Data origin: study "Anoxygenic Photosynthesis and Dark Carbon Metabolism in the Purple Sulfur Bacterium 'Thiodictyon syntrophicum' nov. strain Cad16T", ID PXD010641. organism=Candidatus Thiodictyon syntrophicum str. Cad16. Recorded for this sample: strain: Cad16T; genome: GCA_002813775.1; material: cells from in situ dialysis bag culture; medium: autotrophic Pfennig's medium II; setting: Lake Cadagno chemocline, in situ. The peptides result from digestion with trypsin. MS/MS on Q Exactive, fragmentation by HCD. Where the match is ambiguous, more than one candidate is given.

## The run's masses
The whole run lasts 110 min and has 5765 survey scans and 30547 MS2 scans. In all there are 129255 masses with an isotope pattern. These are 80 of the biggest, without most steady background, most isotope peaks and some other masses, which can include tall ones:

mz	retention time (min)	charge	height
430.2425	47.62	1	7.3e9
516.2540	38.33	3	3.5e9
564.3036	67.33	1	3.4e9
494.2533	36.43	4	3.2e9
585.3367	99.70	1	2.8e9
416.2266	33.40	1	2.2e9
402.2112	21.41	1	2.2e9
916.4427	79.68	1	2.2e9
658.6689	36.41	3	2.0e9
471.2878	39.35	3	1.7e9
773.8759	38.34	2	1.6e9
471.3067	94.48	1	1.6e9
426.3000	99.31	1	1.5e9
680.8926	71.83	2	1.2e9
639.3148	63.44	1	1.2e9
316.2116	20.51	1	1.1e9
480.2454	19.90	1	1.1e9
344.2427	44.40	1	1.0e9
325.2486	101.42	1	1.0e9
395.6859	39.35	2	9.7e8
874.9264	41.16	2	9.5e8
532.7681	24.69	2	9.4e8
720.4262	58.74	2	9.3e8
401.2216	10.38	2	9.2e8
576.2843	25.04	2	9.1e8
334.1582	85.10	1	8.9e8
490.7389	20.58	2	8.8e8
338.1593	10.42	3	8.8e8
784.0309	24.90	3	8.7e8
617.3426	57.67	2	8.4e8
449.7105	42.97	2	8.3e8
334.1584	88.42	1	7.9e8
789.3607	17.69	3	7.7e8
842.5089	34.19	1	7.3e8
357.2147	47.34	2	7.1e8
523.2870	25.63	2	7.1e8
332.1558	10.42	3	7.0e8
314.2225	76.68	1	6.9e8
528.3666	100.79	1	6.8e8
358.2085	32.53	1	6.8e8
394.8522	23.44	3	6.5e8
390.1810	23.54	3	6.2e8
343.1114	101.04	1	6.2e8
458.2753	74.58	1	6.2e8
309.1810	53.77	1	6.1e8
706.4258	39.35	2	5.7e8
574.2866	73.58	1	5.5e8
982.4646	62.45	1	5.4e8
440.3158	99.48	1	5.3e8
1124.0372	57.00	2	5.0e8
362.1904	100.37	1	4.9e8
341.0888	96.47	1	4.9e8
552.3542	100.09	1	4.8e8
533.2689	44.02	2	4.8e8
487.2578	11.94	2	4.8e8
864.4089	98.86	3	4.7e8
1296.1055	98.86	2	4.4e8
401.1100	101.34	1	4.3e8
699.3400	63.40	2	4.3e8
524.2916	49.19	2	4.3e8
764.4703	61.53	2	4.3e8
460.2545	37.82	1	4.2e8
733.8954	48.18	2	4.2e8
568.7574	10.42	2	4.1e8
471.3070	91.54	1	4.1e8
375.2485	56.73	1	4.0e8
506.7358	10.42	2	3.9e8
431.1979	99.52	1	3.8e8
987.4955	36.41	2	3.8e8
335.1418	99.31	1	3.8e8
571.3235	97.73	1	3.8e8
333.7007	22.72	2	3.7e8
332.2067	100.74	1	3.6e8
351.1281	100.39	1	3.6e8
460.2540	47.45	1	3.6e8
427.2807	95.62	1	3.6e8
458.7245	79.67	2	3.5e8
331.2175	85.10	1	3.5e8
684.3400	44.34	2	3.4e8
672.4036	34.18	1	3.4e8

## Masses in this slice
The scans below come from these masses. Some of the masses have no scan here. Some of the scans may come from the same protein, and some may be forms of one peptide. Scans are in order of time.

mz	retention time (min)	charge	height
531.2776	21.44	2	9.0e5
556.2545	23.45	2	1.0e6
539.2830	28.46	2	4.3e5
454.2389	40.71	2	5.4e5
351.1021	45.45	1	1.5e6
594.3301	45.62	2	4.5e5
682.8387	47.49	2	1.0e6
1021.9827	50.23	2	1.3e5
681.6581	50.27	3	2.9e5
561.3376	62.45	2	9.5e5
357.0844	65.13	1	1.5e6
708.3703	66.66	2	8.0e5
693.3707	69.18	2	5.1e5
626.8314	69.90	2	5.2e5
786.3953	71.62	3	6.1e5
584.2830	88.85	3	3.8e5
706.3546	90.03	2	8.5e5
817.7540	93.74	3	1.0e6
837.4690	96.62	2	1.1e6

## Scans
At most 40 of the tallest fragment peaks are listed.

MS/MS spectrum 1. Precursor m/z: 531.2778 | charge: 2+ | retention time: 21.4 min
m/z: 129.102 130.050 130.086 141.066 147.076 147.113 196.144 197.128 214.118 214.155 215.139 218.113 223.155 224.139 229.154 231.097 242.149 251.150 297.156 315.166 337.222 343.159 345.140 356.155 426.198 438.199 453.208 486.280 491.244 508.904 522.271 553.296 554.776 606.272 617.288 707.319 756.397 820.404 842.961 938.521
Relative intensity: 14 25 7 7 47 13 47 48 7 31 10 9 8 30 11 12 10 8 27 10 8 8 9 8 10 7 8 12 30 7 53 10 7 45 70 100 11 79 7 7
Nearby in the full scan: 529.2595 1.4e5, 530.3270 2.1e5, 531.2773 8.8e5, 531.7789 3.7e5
Annotated peaks: 147.113 -> y1 +K; 491.244 -> y4 +NTE; 606.272 -> y5 +D; 707.319 -> y6 +T; 820.404 -> y7 +L; 242.149 -> b2 +QL; 129.102 -> y1-H2O; 130.086 -> y1-NH3; 224.139 -> b2-H2O; 337.222 -> b3-H2O; 553.296 -> b5-H2O; 214.155 -> a2; 522.271 -> parent-H2O++; 197.128 -> internal-LT-H2O; 215.139 -> internal-LT; 231.097 -> internal-TE; 345.140 -> internal-NTE
Possible peptides:
* QLLTDNTEK: 99%

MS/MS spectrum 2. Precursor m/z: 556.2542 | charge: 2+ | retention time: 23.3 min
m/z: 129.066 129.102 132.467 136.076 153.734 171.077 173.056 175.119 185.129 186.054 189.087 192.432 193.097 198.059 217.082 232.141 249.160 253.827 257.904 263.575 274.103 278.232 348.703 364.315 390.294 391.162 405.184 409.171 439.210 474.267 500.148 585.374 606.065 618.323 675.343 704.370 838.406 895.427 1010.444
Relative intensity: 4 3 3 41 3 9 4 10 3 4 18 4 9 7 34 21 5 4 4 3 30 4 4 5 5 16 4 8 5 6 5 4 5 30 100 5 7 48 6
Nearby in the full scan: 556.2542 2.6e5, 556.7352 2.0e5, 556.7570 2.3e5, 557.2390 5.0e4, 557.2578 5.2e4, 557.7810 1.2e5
Annotated peaks: 175.119 -> y1 +R; 232.141 -> y2 +G; 474.267 -> y4 +IE; 618.323 -> y6 +GS; 675.343 -> y7 +G; 838.406 -> y8 +Y; 895.427 -> y9 +G; 217.082 -> b2 +TD; 274.103 -> b3 +G; 439.210 -> y9-H2O++; 189.087 -> a2; 173.056 -> internal-DG; 136.076 -> Imm-Y
Possible peptides:
* TDGYGGSIEGR: 99%

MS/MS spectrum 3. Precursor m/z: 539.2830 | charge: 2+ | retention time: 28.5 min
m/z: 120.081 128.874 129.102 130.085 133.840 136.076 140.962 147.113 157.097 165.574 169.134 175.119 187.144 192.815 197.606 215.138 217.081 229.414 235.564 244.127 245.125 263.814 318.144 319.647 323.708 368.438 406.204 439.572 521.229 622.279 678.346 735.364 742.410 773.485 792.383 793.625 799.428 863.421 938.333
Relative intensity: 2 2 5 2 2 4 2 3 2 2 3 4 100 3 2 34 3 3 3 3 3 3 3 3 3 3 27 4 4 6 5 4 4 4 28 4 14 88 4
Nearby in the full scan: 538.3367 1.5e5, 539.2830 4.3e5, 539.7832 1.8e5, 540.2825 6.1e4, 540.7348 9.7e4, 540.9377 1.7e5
Annotated peaks: 175.119 -> y1 +R; 406.204 -> y4 +SGS; 521.229 -> y5 +D; 622.279 -> y6 +T; 735.364 -> y7 +L; 792.383 -> y8 +G; 863.421 -> y9 +A; 215.138 -> b2 +TI; 245.125 -> y2-NH3; 187.144 -> a2; 217.081 -> internal-TD
Possible peptides:
* TIAGLTDSGSR: 99%

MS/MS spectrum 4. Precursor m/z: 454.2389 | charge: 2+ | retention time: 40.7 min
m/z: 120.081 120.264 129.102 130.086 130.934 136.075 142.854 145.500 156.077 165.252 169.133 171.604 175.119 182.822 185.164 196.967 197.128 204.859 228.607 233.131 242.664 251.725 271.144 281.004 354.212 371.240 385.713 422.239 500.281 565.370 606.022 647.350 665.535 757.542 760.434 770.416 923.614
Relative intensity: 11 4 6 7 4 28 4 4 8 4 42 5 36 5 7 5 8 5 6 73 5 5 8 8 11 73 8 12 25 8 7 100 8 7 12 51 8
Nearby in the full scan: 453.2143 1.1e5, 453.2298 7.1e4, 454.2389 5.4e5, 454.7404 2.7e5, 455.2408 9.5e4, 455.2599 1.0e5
Annotated peaks: 175.119 -> y1 +R; 371.240 -> y3 +PV; 500.281 -> y4 +E; 647.350 -> y5 +F; 760.434 -> y6 +L; 354.212 -> y3-NH3; 197.128 -> b2-CH4SO; 233.131 -> a2; 422.239 -> parent-CH4SO++; 120.081 -> Imm-F
Possible peptides:
* M(ox)LFEPVR: 99%

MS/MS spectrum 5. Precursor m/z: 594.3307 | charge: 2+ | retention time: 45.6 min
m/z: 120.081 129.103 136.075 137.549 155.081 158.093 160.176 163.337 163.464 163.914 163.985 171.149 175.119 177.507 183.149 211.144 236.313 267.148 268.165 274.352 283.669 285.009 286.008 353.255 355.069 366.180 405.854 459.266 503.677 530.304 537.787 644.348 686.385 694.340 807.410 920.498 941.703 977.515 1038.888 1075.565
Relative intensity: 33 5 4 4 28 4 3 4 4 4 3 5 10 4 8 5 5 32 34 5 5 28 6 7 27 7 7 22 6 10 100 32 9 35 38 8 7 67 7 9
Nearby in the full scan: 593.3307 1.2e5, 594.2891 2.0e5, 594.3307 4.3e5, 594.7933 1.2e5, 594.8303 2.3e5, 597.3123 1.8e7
Annotated peaks: 175.119 -> y1 +R; 459.266 -> y4 +GQV; 530.304 -> y5 +A; 644.348 -> y6 +N; 807.410 -> y7 +Y; 920.498 -> y8 +L; 977.515 -> y9 +G; 537.787 -> y10++ +P; 211.144 -> b2 +IP; 268.165 -> b3 +G; 158.093 -> y1-NH3; 183.149 -> a2; 155.081 -> internal-PG; 136.075 -> Imm-Y
Possible peptides:
* IPGLYNAGQVR: 99%

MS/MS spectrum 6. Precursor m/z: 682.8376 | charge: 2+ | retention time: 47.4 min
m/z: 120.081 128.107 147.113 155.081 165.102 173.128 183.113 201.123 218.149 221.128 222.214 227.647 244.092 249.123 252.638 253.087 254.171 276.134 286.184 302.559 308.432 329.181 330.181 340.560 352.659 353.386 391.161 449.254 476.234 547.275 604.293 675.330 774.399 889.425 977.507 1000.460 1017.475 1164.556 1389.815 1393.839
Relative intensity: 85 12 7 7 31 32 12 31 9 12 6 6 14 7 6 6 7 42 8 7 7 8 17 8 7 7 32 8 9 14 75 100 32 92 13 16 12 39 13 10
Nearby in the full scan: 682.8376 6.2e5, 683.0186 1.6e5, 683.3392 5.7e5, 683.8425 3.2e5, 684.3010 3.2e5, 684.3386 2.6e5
Annotated peaks: 147.113 -> y1 +K; 218.149 -> y2 +A; 476.234 -> y4 +EE; 547.275 -> y5 +A; 604.293 -> y6 +G; 675.330 -> y7 +A; 774.399 -> y8 +V; 1017.475 -> y10 +QD; 1164.556 -> y11 +F; 201.123 -> b2 +VT; 329.181 -> y3-H2O; 183.113 -> b2-H2O; 330.181 -> b3-H2O; 173.128 -> a2; 221.128 -> internal-TF-CO; 244.092 -> internal-QD; 249.123 -> internal-TF; 276.134 -> internal-FQ; 391.161 -> internal-FQD; 120.081 -> Imm-F
Possible peptides:
* VTFQDVAGAEEAK: 99%

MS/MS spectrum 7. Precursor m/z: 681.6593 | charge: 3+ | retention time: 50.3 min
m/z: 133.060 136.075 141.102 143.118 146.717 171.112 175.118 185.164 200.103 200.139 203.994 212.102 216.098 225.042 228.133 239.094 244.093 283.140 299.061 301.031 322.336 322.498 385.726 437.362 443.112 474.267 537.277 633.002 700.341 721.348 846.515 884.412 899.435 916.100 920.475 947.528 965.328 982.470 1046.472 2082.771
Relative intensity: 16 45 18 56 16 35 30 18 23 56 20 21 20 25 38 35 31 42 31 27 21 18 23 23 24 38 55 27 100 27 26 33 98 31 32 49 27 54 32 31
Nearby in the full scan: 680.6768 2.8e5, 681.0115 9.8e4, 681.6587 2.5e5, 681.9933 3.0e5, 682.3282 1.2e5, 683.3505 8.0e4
Annotated peaks: 175.118 -> y1 +R; 537.277 -> y4 +YAQ; 700.341 -> y5 +Y; 899.435 -> y7 +AQ; 1046.472 -> y8 +M(ox); 721.348 -> y12++; 171.112 -> b2 +AV; 884.412 -> b9; 982.470 -> y8-CH4SO; 143.118 -> a2; 283.140 -> internal-PNA; 136.075 -> Imm-Y
Possible peptides:
* AVESNTPNALM(ox)AQYYAQR: 90%

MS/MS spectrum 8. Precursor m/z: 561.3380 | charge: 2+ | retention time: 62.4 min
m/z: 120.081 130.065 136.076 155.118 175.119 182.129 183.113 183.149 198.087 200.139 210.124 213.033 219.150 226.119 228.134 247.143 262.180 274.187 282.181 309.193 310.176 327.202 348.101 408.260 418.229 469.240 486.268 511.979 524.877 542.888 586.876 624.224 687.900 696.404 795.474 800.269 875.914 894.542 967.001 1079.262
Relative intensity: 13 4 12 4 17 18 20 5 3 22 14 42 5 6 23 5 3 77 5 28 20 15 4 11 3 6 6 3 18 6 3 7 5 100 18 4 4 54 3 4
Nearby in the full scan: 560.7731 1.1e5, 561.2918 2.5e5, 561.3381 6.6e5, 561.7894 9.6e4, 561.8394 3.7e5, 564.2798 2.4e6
Annotated peaks: 175.119 -> y1 +R; 274.187 -> y2 +V; 486.268 -> y4 +PD; 696.404 -> y6 +PL; 795.474 -> y7 +V; 894.542 -> y8 +V; 228.134 -> b2 +QV; 327.202 -> b3 +V; 469.240 -> y4-NH3; 210.124 -> b2-H2O; 309.193 -> b3-H2O; 310.176 -> b3-NH3; 408.260 -> b4-H2O; 200.139 -> a2
Possible peptides:
* QVVVPLPDVR: 99%

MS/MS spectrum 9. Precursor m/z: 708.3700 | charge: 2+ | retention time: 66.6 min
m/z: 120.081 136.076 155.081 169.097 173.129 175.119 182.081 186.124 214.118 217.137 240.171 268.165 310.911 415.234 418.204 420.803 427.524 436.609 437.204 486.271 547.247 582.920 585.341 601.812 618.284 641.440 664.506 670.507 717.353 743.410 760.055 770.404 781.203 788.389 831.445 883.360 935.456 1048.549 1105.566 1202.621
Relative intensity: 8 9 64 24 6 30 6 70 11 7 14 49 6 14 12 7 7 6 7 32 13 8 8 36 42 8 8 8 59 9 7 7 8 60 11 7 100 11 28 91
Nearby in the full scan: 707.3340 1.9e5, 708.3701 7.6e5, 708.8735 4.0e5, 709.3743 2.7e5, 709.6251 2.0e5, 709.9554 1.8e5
Annotated peaks: 175.119 -> y1 +R; 418.204 -> y3 +QD; 547.247 -> y4 +E; 618.284 -> y5 +A; 717.353 -> y6 +V; 788.389 -> y7 +A; 935.456 -> y8 +F; 1048.549 -> y9 +I; 1105.566 -> y10 +G; 1202.621 -> y11 +P; 601.812 -> y11++; 214.118 -> b2 +NV; 186.124 -> a2; 155.081 -> internal-PG; 268.165 -> internal-PGI; 415.234 -> internal-PGIF; 486.271 -> internal-PGIFA; 585.341 -> internal-PGIFAV; 120.081 -> Imm-F
Possible peptides:
* NVPGIFAVAEQDR: 99%

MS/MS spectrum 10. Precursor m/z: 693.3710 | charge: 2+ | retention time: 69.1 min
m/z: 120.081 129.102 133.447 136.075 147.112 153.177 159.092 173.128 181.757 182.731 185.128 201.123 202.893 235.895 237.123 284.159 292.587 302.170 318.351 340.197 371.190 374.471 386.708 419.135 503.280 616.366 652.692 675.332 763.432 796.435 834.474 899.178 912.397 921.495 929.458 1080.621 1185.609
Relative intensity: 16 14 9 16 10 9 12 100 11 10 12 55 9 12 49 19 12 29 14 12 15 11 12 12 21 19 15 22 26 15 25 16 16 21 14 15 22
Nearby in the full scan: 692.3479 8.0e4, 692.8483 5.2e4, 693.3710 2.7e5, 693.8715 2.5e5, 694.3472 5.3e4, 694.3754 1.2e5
Annotated peaks: 147.112 -> y1 +K; 503.280 -> y4 +EQV; 616.366 -> y5 +I; 763.432 -> y6 +F; 834.474 -> y7 +A; 921.495 -> y8 +S; 1185.609 -> y10 +TY; 201.123 -> b2 +SL; 302.170 -> b3 +T; 129.102 -> y1-H2O; 284.159 -> b3-H2O; 173.128 -> a2; 371.190 -> internal-IEQ; 120.081 -> Imm-F; 136.075 -> Imm-Y
Possible peptides:
* SLTYSAFIEQVK: 99%

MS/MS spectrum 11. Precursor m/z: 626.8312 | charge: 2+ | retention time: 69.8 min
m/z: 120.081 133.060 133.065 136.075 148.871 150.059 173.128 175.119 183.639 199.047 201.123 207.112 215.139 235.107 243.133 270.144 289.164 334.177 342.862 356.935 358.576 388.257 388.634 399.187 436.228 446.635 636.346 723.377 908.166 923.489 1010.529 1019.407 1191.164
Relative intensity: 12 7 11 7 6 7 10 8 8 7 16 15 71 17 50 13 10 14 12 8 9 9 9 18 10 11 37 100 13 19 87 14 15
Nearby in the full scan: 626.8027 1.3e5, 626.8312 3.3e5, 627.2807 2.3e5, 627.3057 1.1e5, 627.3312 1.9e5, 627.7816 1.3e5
Annotated peaks: 175.119 -> y1 +R; 289.164 -> y3 +GG; 436.228 -> y4 +F; 636.346 -> y6 +SL; 723.377 -> y7 +S; 923.489 -> y9 +SI; 1010.529 -> y10 +S; 243.133 -> b2 +LE; 399.187 -> b4-H2O; 215.139 -> a2; 173.128 -> internal-SI-CO; 201.123 -> internal-SI; 120.081 -> Imm-F
Possible peptides:
* LESSISSLFGGR: 99%

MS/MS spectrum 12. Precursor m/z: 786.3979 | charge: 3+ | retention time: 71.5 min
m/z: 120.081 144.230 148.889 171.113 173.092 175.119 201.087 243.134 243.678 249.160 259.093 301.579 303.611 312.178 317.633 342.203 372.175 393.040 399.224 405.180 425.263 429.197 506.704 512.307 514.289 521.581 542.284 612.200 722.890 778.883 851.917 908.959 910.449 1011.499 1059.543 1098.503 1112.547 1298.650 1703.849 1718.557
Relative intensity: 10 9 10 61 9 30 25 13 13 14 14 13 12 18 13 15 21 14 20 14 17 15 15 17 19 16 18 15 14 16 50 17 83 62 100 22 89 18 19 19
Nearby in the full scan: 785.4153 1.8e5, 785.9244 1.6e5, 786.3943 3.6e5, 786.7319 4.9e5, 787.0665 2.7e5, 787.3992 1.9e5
Annotated peaks: 175.119 -> y1 +R; 312.178 -> y2 +H; 425.263 -> y3 +I; 910.449 -> y8; 1011.499 -> y9 +T; 1112.547 -> y10 +T; 1298.650 -> y12 +SV; 851.917 -> y16++; 171.113 -> b2 +VA; 429.197 -> b4 +EE; 542.284 -> b5 +L; 1059.543 -> b10; 1703.849 -> b17; 514.289 -> a5; 173.092 -> internal-AE-CO; 201.087 -> internal-AE; 243.134 -> internal-EL; 259.093 -> internal-EE; 372.175 -> internal-EEL; 405.180 -> internal-FGAE; 120.081 -> Imm-F
Possible peptides:
* VAEELIFGAESVTTGAQNDIHR: 99%

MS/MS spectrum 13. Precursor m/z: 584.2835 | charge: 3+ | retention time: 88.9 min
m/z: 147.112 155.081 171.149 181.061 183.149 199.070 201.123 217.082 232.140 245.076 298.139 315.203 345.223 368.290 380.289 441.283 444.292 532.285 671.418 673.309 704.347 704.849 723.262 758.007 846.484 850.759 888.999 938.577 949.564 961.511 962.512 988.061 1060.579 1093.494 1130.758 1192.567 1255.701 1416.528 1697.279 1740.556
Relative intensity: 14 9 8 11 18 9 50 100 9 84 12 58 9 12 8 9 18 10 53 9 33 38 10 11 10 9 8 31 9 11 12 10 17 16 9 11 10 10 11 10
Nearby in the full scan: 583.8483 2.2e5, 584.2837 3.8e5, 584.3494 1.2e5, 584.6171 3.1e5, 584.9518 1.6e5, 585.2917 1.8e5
Annotated peaks: 147.112 -> y1 +K; 315.203 -> y3 +PA; 846.484 -> y7; 961.511 -> y8 +D; 1060.579 -> y9 +V; 704.347 -> y12++ +SEM; 245.076 -> b2 +DE; 201.123 -> y2-NH3; 217.082 -> a2; 532.285 -> internal-DFLR; 704.849 -> y12++ iso1; 962.512 -> y8 iso1
Possible peptides:
* DEVSEMVDFLRDPAK: 99%
Likely co-fragmented peptide: DLGPINLVIGR/2 at m/z 583.85, with 232.140 -> y2; 345.223 -> y3; 444.292 -> y4; 671.418 -> y6; 938.577 -> y9

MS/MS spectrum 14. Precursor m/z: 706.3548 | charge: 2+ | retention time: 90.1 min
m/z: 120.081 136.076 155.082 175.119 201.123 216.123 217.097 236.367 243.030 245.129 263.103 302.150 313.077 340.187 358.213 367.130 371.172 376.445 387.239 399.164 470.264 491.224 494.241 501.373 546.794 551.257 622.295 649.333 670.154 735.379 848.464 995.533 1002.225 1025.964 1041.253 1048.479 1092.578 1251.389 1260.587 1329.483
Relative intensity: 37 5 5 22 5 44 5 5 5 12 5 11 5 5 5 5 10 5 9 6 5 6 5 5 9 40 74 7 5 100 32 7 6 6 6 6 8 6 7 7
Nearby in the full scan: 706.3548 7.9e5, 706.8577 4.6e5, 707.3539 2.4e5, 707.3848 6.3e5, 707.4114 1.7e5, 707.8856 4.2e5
Annotated peaks: 175.119 -> y1 +R; 494.241 -> y4 +GFD; 551.257 -> y5 +G; 622.295 -> y6 +A; 735.379 -> y7 +L; 848.464 -> y8 +I; 995.533 -> y9 +F; 1092.578 -> y10 +P; 546.794 -> y10++; 263.103 -> b2 +FD; 399.164 -> b4-H2O; 155.082 -> internal-GP; 245.129 -> internal-PF; 302.150 -> internal-GPF; 358.213 -> internal-PFI; 120.081 -> Imm-F
Possible peptides:
* FDGPFILAGGFDR: 99%

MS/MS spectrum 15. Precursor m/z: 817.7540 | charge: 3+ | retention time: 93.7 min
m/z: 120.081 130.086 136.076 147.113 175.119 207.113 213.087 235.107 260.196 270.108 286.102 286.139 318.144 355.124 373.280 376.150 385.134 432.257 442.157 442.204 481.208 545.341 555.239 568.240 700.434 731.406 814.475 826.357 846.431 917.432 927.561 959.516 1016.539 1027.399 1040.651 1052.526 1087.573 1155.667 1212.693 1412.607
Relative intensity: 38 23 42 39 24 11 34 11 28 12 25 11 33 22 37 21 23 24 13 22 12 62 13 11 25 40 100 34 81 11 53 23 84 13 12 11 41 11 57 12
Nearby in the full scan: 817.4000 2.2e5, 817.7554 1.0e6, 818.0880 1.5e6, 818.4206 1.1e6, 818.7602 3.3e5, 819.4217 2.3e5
Annotated peaks: 147.113 -> y1 +K; 260.196 -> y2 +I; 373.280 -> y3 +I; 700.434 -> y6 +NNV; 814.475 -> y7 +N; 927.561 -> y8 +L; 1040.651 -> y9 +L; 1155.667 -> y10 +D; 1212.693 -> y11 +G; 235.107 -> b2 +FS; 1027.399 -> b10; 130.086 -> y1-NH3; 318.144 -> b3-H2O; 481.208 -> b4-H2O; 568.240 -> b5-H2O; 207.113 -> a2; 270.108 -> internal-PGD; 286.139 -> internal-DGL; 385.134 -> internal-PGDD; 442.157 -> internal-PGDDG; 442.204 -> internal-NNNV; 555.239 -> internal-PGDDGL; 120.081 -> Imm-F; 136.076 -> Imm-Y
Possible peptides:
* FSTYSPGDDGLVGDLLNNNVIIK: 99%

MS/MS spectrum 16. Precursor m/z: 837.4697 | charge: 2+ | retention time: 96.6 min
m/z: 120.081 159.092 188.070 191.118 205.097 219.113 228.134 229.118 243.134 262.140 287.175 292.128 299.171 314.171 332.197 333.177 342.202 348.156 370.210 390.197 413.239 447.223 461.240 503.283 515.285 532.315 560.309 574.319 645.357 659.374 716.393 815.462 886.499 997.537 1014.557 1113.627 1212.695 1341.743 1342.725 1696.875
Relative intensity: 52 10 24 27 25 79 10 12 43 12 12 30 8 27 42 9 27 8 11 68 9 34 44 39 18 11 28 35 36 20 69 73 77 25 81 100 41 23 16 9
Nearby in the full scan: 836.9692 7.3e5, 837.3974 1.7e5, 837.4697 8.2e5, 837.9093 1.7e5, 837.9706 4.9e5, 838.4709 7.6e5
Annotated peaks: 262.140 -> y2 +DK; 333.177 -> y3 +A; 390.197 -> y4 +G; 503.283 -> y5 +I; 574.319 -> y6 +A; 645.357 -> y7 +A; 716.393 -> y8 +A; 815.462 -> y9 +V; 886.499 -> y10 +A; 1014.557 -> y11 +Q; 1113.627 -> y12 +V; 1212.695 -> y13 +V; 1341.743 -> y14 +E; 219.113 -> b2 +FA; 332.197 -> b3 +I; 461.240 -> b4 +E; 560.309 -> b5 +V; 659.374 -> b6 +V; 997.537 -> y11-NH3; 191.118 -> a2; 532.315 -> a5; 228.134 -> internal-VQ; 229.118 -> internal-EV; 243.134 -> internal-IE; 299.171 -> internal-VQA; 314.171 -> internal-AIE; 342.202 -> internal-IEV; 370.210 -> internal-QAVA; 413.239 -> internal-AIEV; 120.081 -> Imm-F
Possible peptides:
* FAIEVVQAVAAAIGADK isolated at M+1: 99%

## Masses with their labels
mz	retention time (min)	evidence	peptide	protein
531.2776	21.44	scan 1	QLLTDNTEK	hflB
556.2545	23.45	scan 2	TDGYGGSIEGR	Alkene reductase (A0A2K8U2Y7)
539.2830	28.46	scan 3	TIAGLTDSGSR	hflB
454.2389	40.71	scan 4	M(ox)LFEPVR	Alkene reductase (A0A2K8U2Y7)
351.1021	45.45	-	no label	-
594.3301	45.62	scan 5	IPGLYNAGQVR	Alkene reductase (A0A2K8U2Y7)
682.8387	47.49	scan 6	VTFQDVAGAEEAK	hflB
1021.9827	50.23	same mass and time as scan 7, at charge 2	AVESNTPNALM(ox)AQYYAQR	Alkene reductase (A0A2K8U2Y7)
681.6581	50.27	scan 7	AVESNTPNALM(ox)AQYYAQR	Alkene reductase (A0A2K8U2Y7)
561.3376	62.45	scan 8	QVVVPLPDVR	hflB
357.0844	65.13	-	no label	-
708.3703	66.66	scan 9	NVPGIFAVAEQDR	Hypoxanthine-guanine phosphoribosyltransferase (A0A2K8U6G5)
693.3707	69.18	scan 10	SLTYSAFIEQVK	hflB
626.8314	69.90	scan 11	LESSISSLFGGR	hflB
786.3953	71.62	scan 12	VAEELIFGAESVTTGAQNDIHR	hflB
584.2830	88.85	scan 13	DEVSEMVDFLRDPAK	hflB
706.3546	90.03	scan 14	FDGPFILAGGFDR	Alkene reductase (A0A2K8U2Y7)
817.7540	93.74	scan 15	FSTYSPGDDGLVGDLLNNNVIIK	hflB
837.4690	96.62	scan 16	FAIEVVQAVAAAIGADK isolated at M+1	Alkene reductase (A0A2K8U2Y7)

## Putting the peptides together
- Scans 1, 3, 6, 8, 10, 11, 12, 13 and 15: 9 peptides of ATP-dependent zinc metalloprotease FtsH (hflB, A0A2K8UEY8, Candidatus Thiodictyon). These scans cover residues 31-42, 55-88, 149-176, 316-325, 462-495 and 562-570 of its 640 residues.
- Scans 2, 4, 5, 7, 14 and 16: 6 peptides of Alkene reductase (THSYN_01595, A0A2K8U2Y7, Candidatus Thiodictyon). These scans cover residues 1-7, 27-44, 67-77, 192-202, 205-221 and 285-297 of its 358 residues.